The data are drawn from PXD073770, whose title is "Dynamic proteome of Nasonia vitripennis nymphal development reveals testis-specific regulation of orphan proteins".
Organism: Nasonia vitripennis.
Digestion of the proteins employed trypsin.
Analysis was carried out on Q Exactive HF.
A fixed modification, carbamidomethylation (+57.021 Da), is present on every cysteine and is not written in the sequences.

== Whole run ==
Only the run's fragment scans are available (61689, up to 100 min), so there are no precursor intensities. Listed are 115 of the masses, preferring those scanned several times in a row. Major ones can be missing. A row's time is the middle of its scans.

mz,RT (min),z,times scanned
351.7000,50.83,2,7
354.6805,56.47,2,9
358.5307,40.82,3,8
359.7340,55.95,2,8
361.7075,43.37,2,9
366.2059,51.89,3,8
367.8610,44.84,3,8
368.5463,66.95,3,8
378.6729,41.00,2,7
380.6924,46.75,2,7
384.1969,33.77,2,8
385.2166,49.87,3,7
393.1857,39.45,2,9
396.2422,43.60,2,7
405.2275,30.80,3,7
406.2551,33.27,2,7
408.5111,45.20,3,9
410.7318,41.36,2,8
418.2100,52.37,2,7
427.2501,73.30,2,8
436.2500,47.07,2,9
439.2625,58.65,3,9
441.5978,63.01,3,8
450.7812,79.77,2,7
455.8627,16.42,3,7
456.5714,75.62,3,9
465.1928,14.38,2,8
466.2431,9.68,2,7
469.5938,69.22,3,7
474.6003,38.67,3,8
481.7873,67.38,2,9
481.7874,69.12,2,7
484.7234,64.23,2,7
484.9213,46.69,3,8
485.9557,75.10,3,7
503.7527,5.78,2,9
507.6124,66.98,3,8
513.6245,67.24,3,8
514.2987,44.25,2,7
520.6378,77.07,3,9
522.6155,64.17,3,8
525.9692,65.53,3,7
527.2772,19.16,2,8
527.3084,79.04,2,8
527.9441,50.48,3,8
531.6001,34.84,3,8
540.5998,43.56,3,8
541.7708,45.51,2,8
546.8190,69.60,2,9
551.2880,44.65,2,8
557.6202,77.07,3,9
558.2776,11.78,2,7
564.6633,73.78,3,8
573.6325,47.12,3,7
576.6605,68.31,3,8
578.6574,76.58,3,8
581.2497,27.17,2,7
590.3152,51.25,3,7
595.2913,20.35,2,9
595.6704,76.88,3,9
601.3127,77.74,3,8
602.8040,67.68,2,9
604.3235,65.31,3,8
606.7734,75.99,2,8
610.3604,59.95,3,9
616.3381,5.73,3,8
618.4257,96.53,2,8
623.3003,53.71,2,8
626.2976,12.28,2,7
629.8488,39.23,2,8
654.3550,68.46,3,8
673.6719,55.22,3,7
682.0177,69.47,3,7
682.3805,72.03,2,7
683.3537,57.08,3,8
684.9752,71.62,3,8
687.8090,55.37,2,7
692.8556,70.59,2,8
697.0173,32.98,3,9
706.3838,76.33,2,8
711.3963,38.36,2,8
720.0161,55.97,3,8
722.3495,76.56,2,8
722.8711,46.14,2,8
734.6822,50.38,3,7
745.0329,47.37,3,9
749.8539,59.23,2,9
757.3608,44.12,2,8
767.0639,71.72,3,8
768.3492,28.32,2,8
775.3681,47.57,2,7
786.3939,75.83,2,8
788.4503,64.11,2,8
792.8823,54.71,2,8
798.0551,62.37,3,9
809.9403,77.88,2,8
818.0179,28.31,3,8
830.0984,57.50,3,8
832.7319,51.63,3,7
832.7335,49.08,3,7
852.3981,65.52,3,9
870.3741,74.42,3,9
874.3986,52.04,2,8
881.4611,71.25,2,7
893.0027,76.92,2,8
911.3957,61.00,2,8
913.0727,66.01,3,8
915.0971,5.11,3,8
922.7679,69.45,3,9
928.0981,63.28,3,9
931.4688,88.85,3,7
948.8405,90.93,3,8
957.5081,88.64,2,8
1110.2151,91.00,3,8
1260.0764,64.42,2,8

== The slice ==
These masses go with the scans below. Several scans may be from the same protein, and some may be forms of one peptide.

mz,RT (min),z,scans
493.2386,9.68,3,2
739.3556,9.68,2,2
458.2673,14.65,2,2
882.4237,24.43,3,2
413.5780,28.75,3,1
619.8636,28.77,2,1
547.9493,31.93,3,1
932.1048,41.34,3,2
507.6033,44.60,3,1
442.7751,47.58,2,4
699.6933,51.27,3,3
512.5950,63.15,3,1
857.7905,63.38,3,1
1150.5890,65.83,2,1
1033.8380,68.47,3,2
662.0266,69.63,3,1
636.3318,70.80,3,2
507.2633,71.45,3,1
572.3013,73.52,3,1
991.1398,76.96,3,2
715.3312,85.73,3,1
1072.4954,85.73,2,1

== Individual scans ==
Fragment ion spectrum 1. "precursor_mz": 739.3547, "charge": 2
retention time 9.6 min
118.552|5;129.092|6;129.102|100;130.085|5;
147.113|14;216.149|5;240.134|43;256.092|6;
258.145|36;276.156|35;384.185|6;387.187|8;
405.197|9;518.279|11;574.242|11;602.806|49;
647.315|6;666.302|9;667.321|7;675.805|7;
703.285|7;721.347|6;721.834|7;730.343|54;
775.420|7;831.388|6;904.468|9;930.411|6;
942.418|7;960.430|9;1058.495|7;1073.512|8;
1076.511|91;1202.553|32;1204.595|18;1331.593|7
Sequences that fit:
  GSEKGDEKELEEK 99%
From: serine--tRNA ligase (100114394, A0A7M7G4X7)
Annotated peaks: [(129.102, "y1-H2O"), (130.085, "y1-NH3"), (147.113, "y1"), (256.092, "b3-H2O"), (258.145, "y2-H2O"), (276.156, "y2"), (384.185, "b4-H2O"), (387.187, "y3-H2O"), (405.197, "y3"), (518.279, "y4"), (574.242, "b6"), (602.806, "y10++"), (647.315, "y5"), (666.302, "b12++"), (667.321, "y11++"), (703.285, "b7"), (730.343, "parent-H2O++"), (775.420, "y6"), (831.388, "b8"), (904.468, "y7"), (942.418, "b9-H2O"), (960.430, "b9"), (1058.495, "y9-H2O"), (1073.512, "b10"), (1076.511, "y9"), (1202.553, "b11"), (1204.595, "y10"), (1331.593, "b12")]

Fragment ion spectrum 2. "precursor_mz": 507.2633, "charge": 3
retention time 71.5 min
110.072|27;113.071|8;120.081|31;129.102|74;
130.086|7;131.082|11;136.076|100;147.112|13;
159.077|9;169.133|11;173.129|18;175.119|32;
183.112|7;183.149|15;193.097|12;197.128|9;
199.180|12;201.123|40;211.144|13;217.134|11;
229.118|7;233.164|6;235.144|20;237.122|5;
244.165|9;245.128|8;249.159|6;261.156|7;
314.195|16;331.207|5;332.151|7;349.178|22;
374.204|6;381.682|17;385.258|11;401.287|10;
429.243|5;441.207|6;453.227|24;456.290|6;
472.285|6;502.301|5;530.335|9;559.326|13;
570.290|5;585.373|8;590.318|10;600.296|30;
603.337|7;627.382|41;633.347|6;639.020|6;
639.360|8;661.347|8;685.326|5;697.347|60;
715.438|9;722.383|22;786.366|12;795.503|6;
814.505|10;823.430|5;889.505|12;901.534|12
Sequences that fit:
  GYKPLYTPFFMR 99%
From: serine--tRNA ligase (100114394, A0A7M7G4X7)
Annotated peaks: [(120.081, "F immonium"), (136.076, "Y immonium"), (175.119, "y1"), (193.097, "a2"), (349.178, "y5++"), (374.204, "int. PLY"), (453.227, "y3"), (502.301, "int. YKPL"), (559.326, "b5"), (600.296, "y4"), (697.347, "y5"), (722.383, "b6"), (823.430, "b7")]

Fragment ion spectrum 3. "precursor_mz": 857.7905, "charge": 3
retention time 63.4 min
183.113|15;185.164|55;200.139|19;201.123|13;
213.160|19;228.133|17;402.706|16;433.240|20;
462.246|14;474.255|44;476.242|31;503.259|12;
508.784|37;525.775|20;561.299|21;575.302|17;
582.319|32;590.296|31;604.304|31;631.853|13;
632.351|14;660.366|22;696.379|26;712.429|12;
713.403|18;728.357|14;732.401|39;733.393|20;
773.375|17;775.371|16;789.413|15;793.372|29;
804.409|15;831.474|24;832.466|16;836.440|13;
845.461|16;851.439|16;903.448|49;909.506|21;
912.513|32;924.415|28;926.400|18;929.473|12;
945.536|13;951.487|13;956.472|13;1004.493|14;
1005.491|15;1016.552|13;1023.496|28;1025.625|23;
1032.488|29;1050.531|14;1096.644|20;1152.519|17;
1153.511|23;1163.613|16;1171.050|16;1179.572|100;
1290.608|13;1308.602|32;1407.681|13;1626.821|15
Sequences that fit:
  IRTLIDEAIAGNDQDLVKTEAQR selected as M+2 65%
  IRTLIDEAIAGN(+0.98)DQDLVKTEAQR selected as M+1 15%
  IRTLIDEAIAGNDQ(+0.98)DLVKTEAQR selected as M+1 5%
Either deamidation, or the instrument picked a heavier isotope.
From: serine--tRNA ligase (100114394, A0A7M7G4X7)
Annotated peaks (top candidate): [(503.259, "y4"), (604.304, "y5"), (712.429, "b6"), (728.357, "y13-H2O++"), (732.401, "y6"), (804.409, "b15-H2O++"), (831.474, "y7"), (851.439, "parent-NH3+++"), (912.513, "b8"), (929.473, "y17++"), (1096.644, "b10")]

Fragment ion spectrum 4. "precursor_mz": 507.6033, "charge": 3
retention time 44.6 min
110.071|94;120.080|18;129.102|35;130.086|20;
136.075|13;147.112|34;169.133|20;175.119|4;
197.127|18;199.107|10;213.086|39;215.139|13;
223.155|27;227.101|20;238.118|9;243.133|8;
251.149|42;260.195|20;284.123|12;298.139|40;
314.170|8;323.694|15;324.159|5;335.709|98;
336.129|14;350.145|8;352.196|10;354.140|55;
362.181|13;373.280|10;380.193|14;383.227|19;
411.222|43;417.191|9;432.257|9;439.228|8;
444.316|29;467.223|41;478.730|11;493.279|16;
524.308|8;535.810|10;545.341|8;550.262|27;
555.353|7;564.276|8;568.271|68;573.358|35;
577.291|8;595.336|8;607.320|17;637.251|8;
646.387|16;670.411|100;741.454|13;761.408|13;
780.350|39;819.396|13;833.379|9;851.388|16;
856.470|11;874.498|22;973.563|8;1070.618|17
Sequences that fit:
  SEHITPDAPEAIIK 99%
From: Lipocalin/cytosolic fatty-acid binding domain-containing protein (A0A7M6UFL2)
Annotated peaks: [(110.071, "H immonium"), (129.102, "y1-H2O"), (130.086, "y1-NH3"), (147.112, "y1"), (197.127, "int. IT-H2O"), (199.107, "int. TP"), (213.086, "int. PD"), (215.139, "int. IT"), (223.155, "int. HI-CO"), (227.101, "int. PE"), (251.149, "int. HI"), (260.195, "y2"), (284.123, "int. PDA"), (298.139, "int. APE"), (314.170, "int. EAI"), (324.159, "b6-H2O++"), (335.709, "y6++"), (336.129, "b3-H2O"), (352.196, "int. HIT"), (354.140, "b3"), (362.181, "int. EHI-H2O"), (373.280, "y3"), (380.193, "int. EHI"), (411.222, "int. PEAI"), (417.191, "b8-H2O++"), (439.228, "a4"), (444.316, "y4"), (467.223, "b4"), (524.308, "int. PEAII"), (550.262, "b5-H2O"), (555.353, "y5-H2O"), (568.271, "b5"), (573.358, "y5"), (670.411, "y6"), (741.454, "y7"), (780.350, "b7"), (833.379, "b8-H2O"), (851.388, "b8"), (856.470, "y8")]

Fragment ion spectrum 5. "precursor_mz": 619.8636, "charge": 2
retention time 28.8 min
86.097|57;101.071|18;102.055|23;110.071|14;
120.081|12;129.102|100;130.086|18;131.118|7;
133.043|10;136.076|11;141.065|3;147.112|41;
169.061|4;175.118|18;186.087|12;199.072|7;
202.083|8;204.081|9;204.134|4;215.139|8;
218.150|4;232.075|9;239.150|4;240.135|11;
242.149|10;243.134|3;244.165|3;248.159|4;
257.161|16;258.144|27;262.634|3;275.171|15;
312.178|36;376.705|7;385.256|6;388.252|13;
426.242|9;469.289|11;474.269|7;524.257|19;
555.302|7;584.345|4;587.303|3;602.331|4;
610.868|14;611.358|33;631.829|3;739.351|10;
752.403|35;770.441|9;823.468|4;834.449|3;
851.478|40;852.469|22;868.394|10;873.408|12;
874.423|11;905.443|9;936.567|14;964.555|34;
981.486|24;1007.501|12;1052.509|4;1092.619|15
Sequences that fit:
  QRLAPGEVLQK 90%
  QLRAPGEVLQK 10%
Two adjacent residues could be the other way round.
From: Lipocalin/cytosolic fatty-acid binding domain-containing protein (A0A7M6UFL2)
Annotated peaks (top candidate): [(86.097, "L/I immonium"), (101.071, "a1"), (102.055, "E immonium"), (129.102, "y1-H2O"), (130.086, "y1-NH3"), (147.112, "y1"), (242.149, "int. LQ"), (257.161, "y2-H2O"), (258.144, "y2-NH3"), (275.171, "y2"), (376.705, "b7++"), (388.252, "y3"), (426.242, "b8++"), (469.289, "b4"), (474.269, "b9-NH3++"), (610.868, "parent-H2O++"), (611.358, "parent-NH3++"), (752.403, "b7"), (770.441, "y7"), (823.468, "y8-H2O"), (834.449, "b8-NH3"), (851.478, "b8"), (936.567, "y9-H2O"), (964.555, "b9"), (1092.619, "b10")]

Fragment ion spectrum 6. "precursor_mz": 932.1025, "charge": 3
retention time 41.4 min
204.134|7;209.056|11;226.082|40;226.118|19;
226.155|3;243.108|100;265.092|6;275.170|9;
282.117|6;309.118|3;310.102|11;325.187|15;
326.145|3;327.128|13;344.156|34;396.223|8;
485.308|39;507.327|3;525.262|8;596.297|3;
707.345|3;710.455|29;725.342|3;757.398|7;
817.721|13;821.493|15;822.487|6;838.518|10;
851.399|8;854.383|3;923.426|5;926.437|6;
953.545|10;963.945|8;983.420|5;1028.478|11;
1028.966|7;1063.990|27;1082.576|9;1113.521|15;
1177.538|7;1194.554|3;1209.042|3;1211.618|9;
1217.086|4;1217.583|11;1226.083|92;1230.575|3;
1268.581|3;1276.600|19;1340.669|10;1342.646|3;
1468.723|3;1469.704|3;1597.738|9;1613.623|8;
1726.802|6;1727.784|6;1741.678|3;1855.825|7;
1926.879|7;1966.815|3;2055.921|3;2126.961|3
Sequences that fit:
  NQTPQVAEAEEEQEEEDQPKPLAGK 99%
From: Lipocalin/cytosolic fatty-acid binding domain-containing protein (A0A7M6UFL2)
Annotated peaks: [(204.134, "y2"), (226.082, "b2-NH3"), (226.118, "int. PQ"), (226.155, "int. PK"), (243.108, "b2"), (275.170, "y3"), (325.187, "int. PQV"), (326.145, "b3-H2O"), (327.128, "b3-NH3"), (344.156, "b3"), (396.223, "int. PQVA"), (485.308, "y5"), (507.327, "int. PKPLA"), (525.262, "int. PQVAE"), (710.455, "y7"), (817.721, "y22+++"), (821.493, "y8-NH3"), (838.518, "y8"), (851.399, "b8-NH3"), (926.437, "parent-NH3+++"), (953.545, "y9"), (963.945, "y17++"), (1028.478, "y18++"), (1063.990, "y19++"), (1082.576, "y10"), (1113.521, "y20++"), (1177.538, "y21++"), (1211.618, "y11"), (1217.086, "y22-H2O++"), (1217.583, "y22-NH3++"), (1226.083, "y22++"), (1276.600, "y23++"), (1340.669, "y12"), (1468.723, "y13"), (1726.802, "y15"), (1855.825, "y16"), (1926.879, "y17"), (2055.921, "y18"), (2126.961, "y19")]

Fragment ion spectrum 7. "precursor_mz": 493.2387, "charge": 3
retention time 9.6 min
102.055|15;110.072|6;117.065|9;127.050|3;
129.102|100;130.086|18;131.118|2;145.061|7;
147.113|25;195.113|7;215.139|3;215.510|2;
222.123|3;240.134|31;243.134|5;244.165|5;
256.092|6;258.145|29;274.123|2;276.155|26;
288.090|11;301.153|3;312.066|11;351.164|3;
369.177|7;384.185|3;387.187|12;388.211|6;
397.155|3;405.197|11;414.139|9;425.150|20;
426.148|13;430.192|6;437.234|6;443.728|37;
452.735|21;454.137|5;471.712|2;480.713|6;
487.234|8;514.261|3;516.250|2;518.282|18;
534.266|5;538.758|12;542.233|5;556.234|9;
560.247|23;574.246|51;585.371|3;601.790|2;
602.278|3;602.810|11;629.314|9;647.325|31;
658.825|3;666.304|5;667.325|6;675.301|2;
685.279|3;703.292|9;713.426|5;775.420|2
The same neutral mass as scan 1, at another charge and at about the same time. Recurring here: scan 1's y1, y2, y3, y4, y5, y6, y10++ and y11++.
Sequences that fit:
  GSEKGDEKELEEK 99%
From: serine--tRNA ligase (100114394, A0A7M7G4X7)
Annotated peaks: [(102.055, "E immonium"), (117.065, "a2"), (127.050, "b2-H2O"), (129.102, "y1-H2O"), (130.086, "y1-NH3"), (145.061, "b2"), (147.113, "y1"), (215.139, "int. EL-CO"), (243.134, "int. EL"), (256.092, "b3-H2O"), (258.145, "y2-H2O"), (276.155, "y2"), (301.153, "int. KGD"), (384.185, "b4-H2O"), (387.187, "y3-H2O"), (388.211, "y6++"), (405.197, "y3"), (430.192, "int. EKGD"), (443.728, "y7-H2O++"), (452.735, "y7++"), (471.712, "b9-H2O++"), (480.713, "b9++"), (487.234, "parent-H2O+++"), (518.282, "y4"), (538.758, "y9++"), (556.234, "b6-H2O"), (574.246, "b6"), (602.810, "y10++"), (629.314, "y5-H2O"), (647.325, "y5"), (666.304, "b12++"), (667.325, "y11++"), (685.279, "b7-H2O"), (703.292, "b7"), (775.420, "y6")]

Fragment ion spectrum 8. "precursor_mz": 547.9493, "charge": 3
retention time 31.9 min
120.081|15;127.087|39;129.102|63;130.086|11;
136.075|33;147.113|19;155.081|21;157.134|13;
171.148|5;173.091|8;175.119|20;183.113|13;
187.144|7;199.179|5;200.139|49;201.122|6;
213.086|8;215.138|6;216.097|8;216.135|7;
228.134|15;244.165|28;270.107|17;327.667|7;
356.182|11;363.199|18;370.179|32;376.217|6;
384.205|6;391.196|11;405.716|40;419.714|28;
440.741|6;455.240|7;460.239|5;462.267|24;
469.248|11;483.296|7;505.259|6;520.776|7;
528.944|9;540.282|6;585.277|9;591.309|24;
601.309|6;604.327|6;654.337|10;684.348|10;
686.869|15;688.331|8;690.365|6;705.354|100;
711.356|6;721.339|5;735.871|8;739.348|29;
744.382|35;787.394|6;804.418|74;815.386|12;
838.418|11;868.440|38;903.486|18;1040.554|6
Sequences that fit:
  GPDGKFHVVNEVTSR 99%
From: Lipocalin/cytosolic fatty-acid binding domain-containing protein (A0A7M6UFL2)
Annotated peaks: [(120.081, "F immonium"), (127.087, "a2"), (155.081, "b2"), (175.119, "y1"), (183.113, "int. VT-H2O"), (201.122, "int. VT"), (213.086, "int. PD"), (270.107, "b3"), (363.199, "y3"), (370.179, "b7++"), (384.205, "int. FHV"), (419.714, "b8++"), (460.239, "b9-H2O++"), (462.267, "y4"), (469.248, "b9++"), (520.776, "y9++"), (528.944, "y14+++"), (591.309, "y5"), (686.869, "y12++"), (688.331, "y6-NH3"), (705.354, "y6"), (711.356, "a7"), (721.339, "b7-H2O"), (735.871, "y13-NH3++"), (739.348, "b7"), (744.382, "y13++"), (787.394, "y7-NH3"), (804.418, "y7"), (838.418, "b8"), (903.486, "y8"), (1040.554, "y9")]
Apparently also in the isolation window: NLYTVETQK (2+, m/z 548.29): y1 147.113, b2 228.134, y3 376.217, b3 391.196, y4 505.259, y5 604.327, y7 868.440

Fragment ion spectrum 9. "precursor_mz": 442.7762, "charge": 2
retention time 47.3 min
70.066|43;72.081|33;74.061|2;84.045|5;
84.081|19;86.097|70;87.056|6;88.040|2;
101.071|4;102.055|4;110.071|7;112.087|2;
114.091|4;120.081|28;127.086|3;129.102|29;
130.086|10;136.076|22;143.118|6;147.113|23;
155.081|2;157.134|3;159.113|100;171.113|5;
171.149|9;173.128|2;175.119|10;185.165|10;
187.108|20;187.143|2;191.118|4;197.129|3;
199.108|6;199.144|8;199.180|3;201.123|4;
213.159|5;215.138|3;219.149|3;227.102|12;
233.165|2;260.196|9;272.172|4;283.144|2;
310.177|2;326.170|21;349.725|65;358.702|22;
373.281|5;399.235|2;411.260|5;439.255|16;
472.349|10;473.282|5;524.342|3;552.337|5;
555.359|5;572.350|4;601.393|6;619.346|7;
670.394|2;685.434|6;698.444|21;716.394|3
Sequences that fit:
  SVPEVILK 99%
From: Lipocalin/cytosolic fatty-acid binding domain-containing protein (A0A7M6UFL2)
Annotated peaks: [(70.066, "P immonium"), (72.081, "V immonium"), (84.045, "E-H2O immonium"), (84.081, "K-NH3 immonium"), (86.097, "L/I immonium"), (102.055, "E immonium"), (129.102, "y1-H2O"), (130.086, "y1-NH3"), (147.113, "y1"), (159.113, "a2"), (185.165, "int. VI-CO"), (187.108, "b2"), (197.129, "int. VP"), (199.108, "int. PE-CO"), (213.159, "int. VI"), (227.102, "int. PE"), (260.196, "y2"), (326.170, "int. VPE"), (349.725, "y6++"), (373.281, "y3"), (439.255, "int. PEVI"), (472.349, "y4"), (552.337, "int. PEVIL"), (601.393, "y5"), (698.444, "y6")]

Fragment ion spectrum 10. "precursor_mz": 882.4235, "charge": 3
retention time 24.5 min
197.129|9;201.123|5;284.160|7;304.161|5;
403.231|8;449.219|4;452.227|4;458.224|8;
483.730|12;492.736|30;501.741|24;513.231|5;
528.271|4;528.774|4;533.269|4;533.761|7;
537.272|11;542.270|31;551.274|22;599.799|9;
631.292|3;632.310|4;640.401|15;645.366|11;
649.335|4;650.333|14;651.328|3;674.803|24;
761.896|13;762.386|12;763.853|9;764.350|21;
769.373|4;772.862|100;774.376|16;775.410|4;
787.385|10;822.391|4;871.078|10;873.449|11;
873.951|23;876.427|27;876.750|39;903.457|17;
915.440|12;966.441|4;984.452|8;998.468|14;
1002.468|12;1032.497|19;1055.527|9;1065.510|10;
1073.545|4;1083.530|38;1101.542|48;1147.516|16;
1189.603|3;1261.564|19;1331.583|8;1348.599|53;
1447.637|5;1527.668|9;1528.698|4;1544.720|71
Sequences that fit:
  EVGNHLHQSVPVSNDEEENKVER 99%
From: serine--tRNA ligase (100114394, A0A7M7G4X7)
Annotated peaks: [(197.129, "int. VP"), (201.123, "a2"), (284.160, "int. SVP"), (304.161, "y2"), (403.231, "y3"), (449.219, "b8-H2O++"), (452.227, "y7++"), (458.224, "b8++"), (492.736, "b9-H2O++"), (501.741, "b9++"), (513.231, "int. PVSND"), (542.270, "b10-H2O++"), (551.274, "b10++"), (599.799, "b11++"), (631.292, "y10++"), (632.310, "b6-H2O"), (645.366, "y5"), (649.335, "b12++"), (650.333, "b6"), (674.803, "y11++"), (763.853, "y13-H2O++"), (764.350, "y13-NH3++"), (769.373, "b7-H2O"), (772.862, "y13++"), (787.385, "b7"), (822.391, "y14++"), (876.427, "parent-H2O+++"), (876.750, "parent-NH3+++"), (903.457, "y7"), (915.440, "b8"), (984.452, "b9-H2O"), (998.468, "y17++"), (1002.468, "b9"), (1032.497, "y8"), (1073.545, "a10"), (1083.530, "b10-H2O"), (1101.542, "b10"), (1147.516, "y9"), (1261.564, "y10"), (1331.583, "y11-NH3"), (1348.599, "y11"), (1527.668, "y13-NH3"), (1544.720, "y13")]

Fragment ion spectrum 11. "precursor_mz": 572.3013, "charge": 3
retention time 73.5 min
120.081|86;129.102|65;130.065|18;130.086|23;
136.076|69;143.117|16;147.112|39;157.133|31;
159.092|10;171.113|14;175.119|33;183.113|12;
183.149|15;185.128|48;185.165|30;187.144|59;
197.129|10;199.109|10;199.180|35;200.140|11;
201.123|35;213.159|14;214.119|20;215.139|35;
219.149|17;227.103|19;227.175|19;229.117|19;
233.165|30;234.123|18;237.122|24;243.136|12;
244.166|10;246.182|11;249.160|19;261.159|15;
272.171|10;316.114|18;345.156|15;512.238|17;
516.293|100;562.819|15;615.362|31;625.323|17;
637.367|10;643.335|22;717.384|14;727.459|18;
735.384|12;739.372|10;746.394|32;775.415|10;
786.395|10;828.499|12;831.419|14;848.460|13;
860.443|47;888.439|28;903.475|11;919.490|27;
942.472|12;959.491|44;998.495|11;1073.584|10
Sequences that fit:
  TLIDEAIAGNDQDLVK 99%
From: serine--tRNA ligase (100114394, A0A7M7G4X7)
Annotated peaks: [(129.102, "y1-H2O"), (130.086, "y1-NH3"), (147.112, "y1"), (187.144, "a2"), (197.129, "b2-H2O"), (215.139, "b2"), (246.182, "y2"), (316.114, "int. DEA"), (625.323, "b6-H2O"), (643.335, "b6"), (717.384, "y6"), (831.419, "y7"), (888.439, "y8"), (959.491, "y9")]

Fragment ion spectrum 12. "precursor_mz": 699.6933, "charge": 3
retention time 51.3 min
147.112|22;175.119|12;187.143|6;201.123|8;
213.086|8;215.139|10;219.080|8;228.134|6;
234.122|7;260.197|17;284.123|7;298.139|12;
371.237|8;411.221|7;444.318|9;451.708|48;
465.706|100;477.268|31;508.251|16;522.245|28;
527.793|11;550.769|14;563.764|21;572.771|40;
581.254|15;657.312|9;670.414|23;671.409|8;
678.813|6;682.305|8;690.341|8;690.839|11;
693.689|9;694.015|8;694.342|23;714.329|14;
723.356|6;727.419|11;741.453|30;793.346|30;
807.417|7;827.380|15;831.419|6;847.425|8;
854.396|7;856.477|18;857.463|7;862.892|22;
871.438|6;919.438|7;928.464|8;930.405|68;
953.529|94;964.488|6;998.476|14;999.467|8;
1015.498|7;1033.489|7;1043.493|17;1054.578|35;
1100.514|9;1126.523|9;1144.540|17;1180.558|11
Against scan 4, this peptide measures about 576.27 Da heavier. Recurring here: scan 4's y1, y2, y4, y6, y7 and y8. Shifted by that mass: that scan's b3 to 930.405 (b8 here), b4 to 1043.493 (b9 here), b5 to 1144.540 (b10 here).
Sequences that fit:
  SADFRSEHITPDAPEAIIK 99%
From: Lipocalin/cytosolic fatty-acid binding domain-containing protein (A0A7M6UFL2)
Annotated peaks: [(147.112, "y1"), (187.143, "y3++"), (213.086, "int. PD"), (215.139, "int. IT"), (260.197, "y2"), (284.123, "int. PDA"), (298.139, "int. APE"), (411.221, "int. PEAI"), (444.318, "y4"), (465.706, "b8++"), (477.268, "y9++"), (522.245, "b9++"), (527.793, "y10++"), (563.764, "b10-H2O++"), (572.771, "b10++"), (581.254, "int. PDAPEA"), (670.414, "y6"), (678.813, "b12++"), (693.689, "parent-H2O+++"), (694.015, "parent-NH3+++"), (714.329, "b13++"), (741.453, "y7"), (793.346, "b7"), (827.380, "b15++"), (856.477, "y8"), (862.892, "b16++"), (919.438, "b17++"), (930.405, "b8"), (953.529, "y9"), (1015.498, "a9"), (1043.493, "b9"), (1054.578, "y10"), (1126.523, "b10-H2O"), (1144.540, "b10")]

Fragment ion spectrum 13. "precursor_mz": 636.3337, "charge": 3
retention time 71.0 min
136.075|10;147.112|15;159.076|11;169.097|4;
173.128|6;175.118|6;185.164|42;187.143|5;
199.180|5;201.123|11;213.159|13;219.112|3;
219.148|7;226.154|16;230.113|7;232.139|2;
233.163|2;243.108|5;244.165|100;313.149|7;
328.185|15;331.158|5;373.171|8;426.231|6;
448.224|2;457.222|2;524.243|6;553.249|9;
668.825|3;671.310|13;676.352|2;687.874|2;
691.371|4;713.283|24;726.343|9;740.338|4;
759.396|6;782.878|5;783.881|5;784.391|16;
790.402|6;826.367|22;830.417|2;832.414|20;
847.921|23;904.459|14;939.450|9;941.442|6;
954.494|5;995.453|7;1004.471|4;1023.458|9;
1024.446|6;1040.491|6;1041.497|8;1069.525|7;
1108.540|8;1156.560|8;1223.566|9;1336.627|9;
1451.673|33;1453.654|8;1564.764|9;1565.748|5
Sequences that fit:
  VLDLDLFREDKGFDPK 90%
From: serine--tRNA ligase (100114394, A0A7M7G4X7)
Annotated peaks: [(147.112, "y1"), (185.164, "a2"), (213.159, "b2"), (226.154, "y2-H2O"), (244.165, "y2"), (328.185, "b3"), (676.352, "y11++"), (691.371, "y6"), (790.402, "y13++"), (832.414, "b14++"), (847.921, "y14++"), (904.459, "y15++")]
Apparently also in the isolation window: ISDGLLFYEGR (2+, m/z 635.33): y1 175.118, b2 201.123, y2 232.139, b4 373.171, y4 524.243, y5 671.310, y6 784.391, y8 954.494, y9 1069.525, y10 1156.560

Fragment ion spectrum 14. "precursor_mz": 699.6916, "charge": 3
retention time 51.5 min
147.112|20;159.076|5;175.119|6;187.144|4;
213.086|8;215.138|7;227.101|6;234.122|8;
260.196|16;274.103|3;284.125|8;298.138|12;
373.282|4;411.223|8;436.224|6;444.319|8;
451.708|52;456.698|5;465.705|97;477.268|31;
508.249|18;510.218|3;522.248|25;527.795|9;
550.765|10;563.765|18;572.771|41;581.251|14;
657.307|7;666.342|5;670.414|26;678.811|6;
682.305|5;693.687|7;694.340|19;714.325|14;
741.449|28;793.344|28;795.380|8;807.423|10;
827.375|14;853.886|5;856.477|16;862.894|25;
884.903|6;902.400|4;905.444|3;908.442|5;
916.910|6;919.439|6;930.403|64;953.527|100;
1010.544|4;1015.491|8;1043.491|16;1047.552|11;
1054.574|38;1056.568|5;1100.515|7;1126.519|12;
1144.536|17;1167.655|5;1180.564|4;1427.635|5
Same precursor as scan 12 and at about the same time. Recurring here: that scan's y4, y6, y7, y8, y9, y9++, y10 and y10++.
Sequences that fit:
  SADFRSEHITPDAPEAIIK 99%
From: Lipocalin/cytosolic fatty-acid binding domain-containing protein (A0A7M6UFL2)
Annotated peaks: [(147.112, "y1"), (159.076, "b2"), (187.144, "y3++"), (213.086, "int. PD"), (215.138, "int. IT"), (227.101, "int. PE"), (260.196, "y2"), (274.103, "b3"), (284.125, "int. PDA"), (298.138, "int. APE"), (373.282, "y3"), (411.223, "int. PEAI"), (444.319, "y4"), (456.698, "b8-H2O++"), (465.705, "b8++"), (477.268, "y9++"), (510.218, "int. PDAPE"), (522.248, "b9++"), (527.795, "y10++"), (563.765, "b10-H2O++"), (572.771, "b10++"), (581.251, "int. PDAPEA"), (670.414, "y6"), (678.811, "b12++"), (693.687, "parent-H2O+++"), (714.325, "b13++"), (741.449, "y7"), (793.344, "b7"), (827.375, "b15++"), (853.886, "b16-H2O++"), (856.477, "y8"), (862.894, "b16++"), (919.439, "b17++"), (930.403, "b8"), (953.527, "y9"), (1015.491, "a9"), (1043.491, "b9"), (1054.574, "y10"), (1126.519, "b10-H2O"), (1144.536, "b10"), (1167.655, "y11")]

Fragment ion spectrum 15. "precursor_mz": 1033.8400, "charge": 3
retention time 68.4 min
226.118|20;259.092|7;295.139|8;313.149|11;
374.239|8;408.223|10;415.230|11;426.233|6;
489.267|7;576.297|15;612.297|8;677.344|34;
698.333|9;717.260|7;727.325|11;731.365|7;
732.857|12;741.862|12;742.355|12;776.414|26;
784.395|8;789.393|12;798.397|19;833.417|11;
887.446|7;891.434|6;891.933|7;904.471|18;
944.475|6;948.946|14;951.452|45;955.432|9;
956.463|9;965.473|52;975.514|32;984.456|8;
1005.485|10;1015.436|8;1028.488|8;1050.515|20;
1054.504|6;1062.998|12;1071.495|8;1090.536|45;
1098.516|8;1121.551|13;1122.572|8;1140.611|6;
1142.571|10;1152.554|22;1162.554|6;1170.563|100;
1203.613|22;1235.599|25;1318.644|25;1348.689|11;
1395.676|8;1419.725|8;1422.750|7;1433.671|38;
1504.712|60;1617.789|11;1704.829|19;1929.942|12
Sequences that fit:
  KKEPVGDDDSVPQSIADDLDAQVTSDNLK 99%
From: serine--tRNA ligase (100114394, A0A7M7G4X7)
Annotated peaks: [(226.118, "int. PQ"), (295.139, "int. PQS-H2O"), (313.149, "int. PQS"), (374.239, "y3"), (426.233, "int. PQSI"), (489.267, "y4"), (576.297, "y5"), (612.297, "int. PQSIAD"), (677.344, "y6"), (698.333, "b13++"), (732.857, "b14-H2O++"), (741.862, "b14++"), (776.414, "y7"), (789.393, "b15-H2O++"), (798.397, "b15++"), (887.446, "y8-NH3"), (891.434, "b17++"), (891.933, "b17++ iso1"), (904.471, "y8"), (948.946, "b18++"), (956.463, "y18-H2O++"), (965.473, "y18++"), (975.514, "y9"), (984.456, "b9"), (1005.485, "b19++"), (1062.998, "b20++"), (1071.495, "b10"), (1090.536, "y10"), (1098.516, "b21++"), (1142.571, "a11"), (1152.554, "b11-H2O"), (1162.554, "b22++"), (1170.563, "b11"), (1203.613, "y11"), (1318.644, "y12"), (1395.676, "b13"), (1433.671, "y13"), (1504.712, "y14"), (1617.789, "y15"), (1704.829, "y16"), (1929.942, "y18")]
Apparently also in the isolation window: EEEEEALNAVGYDDIGGVR (2+, m/z 1032.98): b2 259.092, b6 717.260, y7 731.365, y9 951.452, y10 1050.515, y11 1121.551, y12 1235.599, y13 1348.689, y14 1419.725

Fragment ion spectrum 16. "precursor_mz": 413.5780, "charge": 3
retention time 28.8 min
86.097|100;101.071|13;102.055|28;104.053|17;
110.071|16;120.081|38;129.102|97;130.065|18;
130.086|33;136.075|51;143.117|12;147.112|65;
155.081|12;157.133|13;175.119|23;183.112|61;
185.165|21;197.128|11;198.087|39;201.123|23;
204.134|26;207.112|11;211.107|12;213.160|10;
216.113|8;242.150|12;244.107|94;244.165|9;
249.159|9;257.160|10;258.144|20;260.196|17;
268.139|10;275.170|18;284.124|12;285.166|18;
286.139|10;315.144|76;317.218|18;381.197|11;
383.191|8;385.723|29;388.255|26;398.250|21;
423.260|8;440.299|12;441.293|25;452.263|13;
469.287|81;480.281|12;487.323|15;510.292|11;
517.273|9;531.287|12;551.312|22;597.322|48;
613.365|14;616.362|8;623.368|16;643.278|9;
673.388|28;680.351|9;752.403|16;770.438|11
Same neutral mass as scan 5, at another charge and at about the same time. Recurring here: scan 5's b4, b7, y1, y2, y3 and y7.
Sequences that fit:
  QRLAPGEVLQK 99%
From: Lipocalin/cytosolic fatty-acid binding domain-containing protein (A0A7M6UFL2)
Annotated peaks: [(86.097, "L/I immonium"), (101.071, "a1"), (102.055, "E immonium"), (129.102, "y1-H2O"), (130.086, "y1-NH3"), (147.112, "y1"), (244.165, "y4++"), (257.160, "y2-H2O"), (258.144, "y2-NH3"), (268.139, "b2-NH3"), (275.170, "y2"), (284.124, "int. PGE"), (285.166, "b2"), (286.139, "int. GEV"), (383.191, "int. PGEV"), (385.723, "y7++"), (388.255, "y3"), (398.250, "b3"), (441.293, "a4"), (452.263, "b4-NH3"), (469.287, "b4"), (487.323, "y4"), (616.362, "y5"), (673.388, "y6"), (752.403, "b7"), (770.438, "y7")]

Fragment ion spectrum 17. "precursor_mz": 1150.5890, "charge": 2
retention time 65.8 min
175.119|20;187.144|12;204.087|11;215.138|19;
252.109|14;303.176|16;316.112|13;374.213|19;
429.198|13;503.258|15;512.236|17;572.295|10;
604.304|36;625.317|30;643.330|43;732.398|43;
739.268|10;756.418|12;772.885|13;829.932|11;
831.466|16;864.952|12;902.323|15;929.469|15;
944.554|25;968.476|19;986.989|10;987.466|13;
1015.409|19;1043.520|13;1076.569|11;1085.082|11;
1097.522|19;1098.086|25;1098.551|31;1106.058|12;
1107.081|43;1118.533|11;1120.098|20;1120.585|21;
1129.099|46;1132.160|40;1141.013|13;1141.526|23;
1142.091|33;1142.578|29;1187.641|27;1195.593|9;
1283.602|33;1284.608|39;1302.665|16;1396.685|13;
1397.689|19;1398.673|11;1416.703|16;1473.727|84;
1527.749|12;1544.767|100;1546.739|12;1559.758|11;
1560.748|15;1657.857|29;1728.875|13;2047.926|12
Against scan 11, this peptide measures about 585.28 Da heavier. The peaks in common include that scan's b2 and b6. Shifted by that mass: scan 11's y1 to 732.398 (y6 here), y2 to 831.466 (y7 here), y6 to 1302.665 (y11 here), y7 to 1416.703 (y12 here), y8 to 1473.727 (y13 here).
Sequences that fit:
  TLIDEAIAGNDQDLVKTEAQR 99%
From: serine--tRNA ligase (100114394, A0A7M7G4X7)
Annotated peaks: [(175.119, "y1"), (187.144, "a2"), (215.138, "b2"), (303.176, "y2"), (316.112, "int. DEA"), (374.213, "y3"), (429.198, "int. IDEA"), (503.258, "y4"), (572.295, "b5"), (604.304, "y5"), (625.317, "b6-H2O"), (643.330, "b6"), (732.398, "y6"), (756.418, "b7"), (772.885, "y14++"), (831.466, "y7"), (864.952, "y16++"), (929.469, "y17++"), (944.554, "y8"), (986.989, "y18++"), (1043.520, "y19++"), (1142.091, "parent-NH3++"), (1187.641, "y10"), (1302.665, "y11"), (1416.703, "y12"), (1473.727, "y13"), (1527.749, "y14-NH3"), (1544.767, "y14"), (1657.857, "y15"), (1728.875, "y16")]

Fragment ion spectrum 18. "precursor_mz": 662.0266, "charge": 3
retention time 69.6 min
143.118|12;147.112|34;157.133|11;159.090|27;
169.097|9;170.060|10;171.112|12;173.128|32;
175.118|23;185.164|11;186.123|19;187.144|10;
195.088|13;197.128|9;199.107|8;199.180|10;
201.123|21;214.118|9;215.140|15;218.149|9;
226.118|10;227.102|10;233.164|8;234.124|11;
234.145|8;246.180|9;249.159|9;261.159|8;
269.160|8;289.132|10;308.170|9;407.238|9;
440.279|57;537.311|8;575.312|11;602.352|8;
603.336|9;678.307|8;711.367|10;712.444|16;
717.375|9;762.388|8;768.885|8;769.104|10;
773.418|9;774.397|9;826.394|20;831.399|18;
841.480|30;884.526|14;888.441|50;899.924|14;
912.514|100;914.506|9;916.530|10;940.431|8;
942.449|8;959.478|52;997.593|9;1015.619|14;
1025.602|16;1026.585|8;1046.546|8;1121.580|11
Against scan 11, the neutral mass is about 269.18 Da heavier. Shared peaks include scan 11's y1, y2, y6, y8 and y9. Shifted by that mass: scan 11's b6 to 912.514 (b8 here).
Sequences that fit:
  IRTLIDEAIAGNDQDLVK 98%
From: serine--tRNA ligase (100114394, A0A7M7G4X7)
Annotated peaks: [(147.112, "y1"), (186.123, "b3++"), (246.180, "y2"), (602.352, "y5"), (712.444, "b6"), (717.375, "y6"), (841.480, "b7"), (888.441, "y8"), (912.514, "b8"), (942.449, "y9-NH3"), (959.478, "y9"), (1025.602, "b9")]

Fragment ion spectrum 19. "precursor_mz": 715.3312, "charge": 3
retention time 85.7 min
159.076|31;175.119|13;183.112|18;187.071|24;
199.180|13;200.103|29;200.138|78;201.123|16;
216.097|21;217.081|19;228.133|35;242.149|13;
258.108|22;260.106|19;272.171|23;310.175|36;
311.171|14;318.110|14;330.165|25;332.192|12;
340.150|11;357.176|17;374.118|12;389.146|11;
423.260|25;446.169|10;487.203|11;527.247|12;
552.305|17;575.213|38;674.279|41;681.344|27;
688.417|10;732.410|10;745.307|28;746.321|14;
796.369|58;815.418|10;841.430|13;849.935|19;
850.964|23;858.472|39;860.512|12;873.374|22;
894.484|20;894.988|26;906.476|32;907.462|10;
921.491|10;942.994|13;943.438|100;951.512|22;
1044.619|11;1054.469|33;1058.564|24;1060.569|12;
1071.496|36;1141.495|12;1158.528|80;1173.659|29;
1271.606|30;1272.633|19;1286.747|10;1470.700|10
Sequences that fit:
  DAMQEVAQLSQFDEELYK 99%
From: serine--tRNA ligase (100114394, A0A7M7G4X7)
Annotated peaks: [(159.076, "a2"), (183.112, "int. LS-H2O"), (187.071, "b2"), (200.103, "int. AQ"), (201.123, "int. LS"), (216.097, "int. SQ"), (258.108, "int. QE"), (260.106, "int. MQ"), (310.175, "y2"), (318.110, "b3"), (357.176, "int. QEV"), (374.118, "int. DEE"), (389.146, "int. MQE"), (423.260, "y3"), (446.169, "b4"), (487.203, "int. DEEL"), (527.247, "y8-H2O++"), (552.305, "y4"), (575.213, "b5"), (674.279, "b6"), (681.344, "y5"), (796.369, "y6"), (873.374, "b8"), (943.438, "y7"), (1054.469, "y8-NH3"), (1071.496, "y8"), (1141.495, "y9-NH3"), (1158.528, "y9"), (1271.606, "y10"), (1470.700, "y12")]
Apparently also in the isolation window: AGLNSGDELIEAIKITLEEK (3+, m/z 715.06): b3 242.149, y6 732.410, y7 860.512, y9 1044.619, y11 1286.747

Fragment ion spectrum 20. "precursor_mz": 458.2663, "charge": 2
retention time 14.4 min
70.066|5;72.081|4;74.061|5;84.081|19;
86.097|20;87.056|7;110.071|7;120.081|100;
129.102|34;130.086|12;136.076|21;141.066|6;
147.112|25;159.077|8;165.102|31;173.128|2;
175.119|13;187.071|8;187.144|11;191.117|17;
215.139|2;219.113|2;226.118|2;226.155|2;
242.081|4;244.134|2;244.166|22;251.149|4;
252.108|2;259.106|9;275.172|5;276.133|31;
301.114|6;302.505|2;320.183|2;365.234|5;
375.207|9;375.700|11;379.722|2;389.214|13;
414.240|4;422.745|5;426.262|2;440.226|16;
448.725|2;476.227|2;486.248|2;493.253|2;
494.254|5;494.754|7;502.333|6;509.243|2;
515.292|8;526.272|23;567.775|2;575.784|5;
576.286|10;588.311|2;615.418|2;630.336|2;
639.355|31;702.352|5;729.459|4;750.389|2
Sequences that fit:
  ADNLNKLK 99%
From: serine--tRNA ligase (100114394, A0A7M7G4X7)
Annotated peaks: [(84.081, "K-NH3 immonium"), (86.097, "L/I immonium"), (87.056, "N immonium"), (129.102, "y1-H2O"), (130.086, "y1-NH3"), (147.112, "y1"), (159.077, "a2"), (187.071, "b2"), (301.114, "b3"), (365.234, "y6++"), (422.745, "y7++"), (502.333, "y4"), (615.418, "y5"), (729.459, "y6")]

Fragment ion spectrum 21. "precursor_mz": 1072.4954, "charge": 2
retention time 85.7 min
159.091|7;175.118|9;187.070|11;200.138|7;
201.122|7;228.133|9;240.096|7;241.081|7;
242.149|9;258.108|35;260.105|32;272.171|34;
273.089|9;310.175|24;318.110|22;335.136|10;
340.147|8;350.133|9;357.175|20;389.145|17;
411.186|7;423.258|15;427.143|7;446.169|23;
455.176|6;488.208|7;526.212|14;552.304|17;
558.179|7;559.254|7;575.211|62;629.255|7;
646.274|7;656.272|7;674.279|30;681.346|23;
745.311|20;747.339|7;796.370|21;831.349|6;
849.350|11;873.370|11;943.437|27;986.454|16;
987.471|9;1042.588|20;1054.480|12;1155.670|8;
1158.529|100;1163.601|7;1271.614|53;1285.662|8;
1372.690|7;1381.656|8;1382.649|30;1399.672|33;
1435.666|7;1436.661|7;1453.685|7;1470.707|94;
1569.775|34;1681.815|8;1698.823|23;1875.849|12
The same neutral mass as scan 19, in a different charge state and at about the same time. The peaks in common include that scan's y3, y4, y5, y6, y7, y9, y10 and y12.
Sequences that fit:
  DAMQEVAQLSQFDEELYK 99%
From: serine--tRNA ligase (100114394, A0A7M7G4X7)
Annotated peaks: [(187.070, "b2"), (201.122, "int. LS"), (240.096, "int. QE-H2O"), (242.149, "int. QL"), (258.108, "int. QE"), (260.105, "int. MQ"), (310.175, "y2"), (318.110, "b3"), (357.175, "int. QEV"), (389.145, "int. MQE"), (423.258, "y3"), (446.169, "b4"), (552.304, "y4"), (558.179, "b5-NH3"), (575.211, "b5"), (656.272, "b6-H2O"), (674.279, "b6"), (681.346, "y5"), (745.311, "b7"), (796.370, "y6"), (873.370, "b8"), (943.437, "y7"), (986.454, "b9"), (1054.480, "y8-NH3"), (1158.529, "y9"), (1271.614, "y10"), (1381.656, "y11-H2O"), (1382.649, "y11-NH3"), (1399.672, "y11"), (1453.685, "y12-NH3"), (1470.707, "y12"), (1569.775, "y13"), (1698.823, "y14")]

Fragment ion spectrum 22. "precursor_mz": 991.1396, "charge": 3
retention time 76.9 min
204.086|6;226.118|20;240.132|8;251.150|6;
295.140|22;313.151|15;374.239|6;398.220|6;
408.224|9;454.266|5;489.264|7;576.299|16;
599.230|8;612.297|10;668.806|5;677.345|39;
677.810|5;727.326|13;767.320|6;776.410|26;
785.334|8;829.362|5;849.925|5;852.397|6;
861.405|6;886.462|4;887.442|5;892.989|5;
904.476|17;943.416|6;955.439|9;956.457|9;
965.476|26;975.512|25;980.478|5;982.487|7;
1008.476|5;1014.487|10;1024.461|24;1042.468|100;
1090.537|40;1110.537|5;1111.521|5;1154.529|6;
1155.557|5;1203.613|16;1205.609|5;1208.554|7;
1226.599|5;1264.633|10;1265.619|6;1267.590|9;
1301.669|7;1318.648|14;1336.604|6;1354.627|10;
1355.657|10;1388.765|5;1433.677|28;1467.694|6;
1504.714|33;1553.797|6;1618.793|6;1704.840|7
Relative to scan 15, this peptide measures about 128.10 Da lighter. The peaks in common include that scan's y9, y10, y11, y12, y13, y14, y16 and y18++. Moved by the same mass, divided by the ion's charge: scan 15's b11 to 1042.468 (b10 here), b13 to 1267.590 (b12 here), b14++ to 677.810 (b13++ here).
Sequences that fit:
  KEPVGDDDSVPQSIADDLDAQVTSDNLK 99%
From: serine--tRNA ligase (100114394, A0A7M7G4X7)
Annotated peaks: [(226.118, "int. PQ"), (240.132, "b2-H2O"), (295.140, "int. PQS-H2O"), (313.151, "int. PQS"), (374.239, "y3"), (454.266, "b4"), (489.264, "y4"), (576.299, "y5"), (599.230, "int. PVGDDD"), (612.297, "int. PQSIAD"), (668.806, "b13-H2O++"), (677.345, "y6"), (677.810, "b13++"), (776.410, "y7"), (886.462, "y8-H2O"), (887.442, "y8-NH3"), (904.476, "y8"), (956.457, "y18-H2O++"), (965.476, "y18++"), (975.512, "y9"), (1024.461, "b10-H2O"), (1042.468, "b10"), (1090.537, "y10"), (1203.613, "y11"), (1267.590, "b12"), (1318.648, "y12"), (1336.604, "b13-H2O"), (1354.627, "b13"), (1433.677, "y13"), (1467.694, "b14"), (1504.714, "y14"), (1704.840, "y16")]

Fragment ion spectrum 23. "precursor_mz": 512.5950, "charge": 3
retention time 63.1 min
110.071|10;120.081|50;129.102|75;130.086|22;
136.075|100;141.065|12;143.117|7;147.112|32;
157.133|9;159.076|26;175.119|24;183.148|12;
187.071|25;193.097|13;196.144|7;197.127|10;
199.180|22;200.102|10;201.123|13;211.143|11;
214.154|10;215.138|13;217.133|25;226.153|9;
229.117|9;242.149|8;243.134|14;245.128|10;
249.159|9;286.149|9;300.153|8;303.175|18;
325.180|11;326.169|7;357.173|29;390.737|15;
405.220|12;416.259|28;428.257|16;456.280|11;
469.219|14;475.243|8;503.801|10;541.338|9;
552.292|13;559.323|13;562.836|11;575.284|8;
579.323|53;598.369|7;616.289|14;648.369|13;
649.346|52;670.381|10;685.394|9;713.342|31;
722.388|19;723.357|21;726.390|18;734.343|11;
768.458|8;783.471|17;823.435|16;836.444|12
Compared with scan 2, the neutral mass is about 16.00 Da heavier. Shared peaks include scan 2's b5, b6, b7 and y1. Moved by the same mass, divided by the ion's charge: scan 2's y3 to 469.219, y4 to 616.289, y5 to 713.342, y5++ to 357.173.
Sequences that fit:
  GYKPLYTPFFM(+15.99)R 99%
From: serine--tRNA ligase (100114394, A0A7M7G4X7)
Annotated peaks: [(120.081, "F immonium"), (136.075, "Y immonium"), (175.119, "y1"), (193.097, "a2"), (357.173, "y5++"), (469.219, "y3"), (552.292, "y4-CH4SO"), (559.323, "b5"), (616.289, "y4"), (649.346, "y10-H2O++"), (713.342, "y5"), (722.388, "b6"), (823.435, "b7")]

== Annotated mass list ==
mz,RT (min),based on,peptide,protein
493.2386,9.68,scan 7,GSEKGDEKELEEK,serine--tRNA ligase (A0A7M7G4X7)
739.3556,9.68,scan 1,GSEKGDEKELEEK,serine--tRNA ligase (A0A7M7G4X7)
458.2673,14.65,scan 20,ADNLNKLK,serine--tRNA ligase (A0A7M7G4X7)
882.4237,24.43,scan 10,EVGNHLHQSVPVSNDEEENKVER,serine--tRNA ligase (A0A7M7G4X7)
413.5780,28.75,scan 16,QRLAPGEVLQK,Lipocalin/cytosolic fatty-acid binding domain-containing protein (A0A7M6UFL2)
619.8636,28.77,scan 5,QRLAPGEVLQK,Lipocalin/cytosolic fatty-acid binding domain-containing protein (A0A7M6UFL2)
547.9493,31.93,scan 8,GPDGKFHVVNEVTSR,Lipocalin/cytosolic fatty-acid binding domain-containing protein (A0A7M6UFL2)
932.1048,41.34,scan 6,NQTPQVAEAEEEQEEEDQPKPLAGK,Lipocalin/cytosolic fatty-acid binding domain-containing protein (A0A7M6UFL2)
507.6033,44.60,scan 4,SEHITPDAPEAIIK,Lipocalin/cytosolic fatty-acid binding domain-containing protein (A0A7M6UFL2)
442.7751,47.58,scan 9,SVPEVILK,Lipocalin/cytosolic fatty-acid binding domain-containing protein (A0A7M6UFL2)
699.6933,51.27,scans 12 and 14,SADFRSEHITPDAPEAIIK,Lipocalin/cytosolic fatty-acid binding domain-containing protein (A0A7M6UFL2)
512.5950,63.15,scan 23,GYKPLYTPFFM(+15.99)R,serine--tRNA ligase (A0A7M7G4X7)
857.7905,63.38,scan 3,IRTLIDEAIAGNDQDLVKTEAQR selected as M+2 (uncertain),serine--tRNA ligase (A0A7M7G4X7)
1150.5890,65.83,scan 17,TLIDEAIAGNDQDLVKTEAQR,serine--tRNA ligase (A0A7M7G4X7)
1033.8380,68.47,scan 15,KKEPVGDDDSVPQSIADDLDAQVTSDNLK,serine--tRNA ligase (A0A7M7G4X7)
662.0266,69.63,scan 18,IRTLIDEAIAGNDQDLVK,serine--tRNA ligase (A0A7M7G4X7)
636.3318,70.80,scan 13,VLDLDLFREDKGFDPK,serine--tRNA ligase (A0A7M7G4X7)
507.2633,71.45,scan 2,GYKPLYTPFFMR,serine--tRNA ligase (A0A7M7G4X7)
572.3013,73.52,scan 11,TLIDEAIAGNDQDLVK,serine--tRNA ligase (A0A7M7G4X7)
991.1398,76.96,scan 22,KEPVGDDDSVPQSIADDLDAQVTSDNLK,serine--tRNA ligase (A0A7M7G4X7)
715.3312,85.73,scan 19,DAMQEVAQLSQFDEELYK,serine--tRNA ligase (A0A7M7G4X7)
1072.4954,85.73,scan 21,DAMQEVAQLSQFDEELYK,serine--tRNA ligase (A0A7M7G4X7)

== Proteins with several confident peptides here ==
- Scans 1, 2, 3, 7, 10, 11, 13, 15, 17, 18, 19, 20, 21, 22 and 23: 12 peptides of serine--tRNA ligase (100114394, A0A7M7G4X7). These scans cover residues 2-17, 50-57, 70-98, 108-130, 136-158, 220-231, 233-250 and 255-267 of its 494 residues.
- Scans 4, 5, 6, 8, 9, 12, 14 and 16: 6 peptides of Lipocalin/cytosolic fatty-acid binding domain-containing protein (A0A7M6UFL2). These scans cover residues 69-83, 156-166, 210-253 and 294-301 of its 398 residues.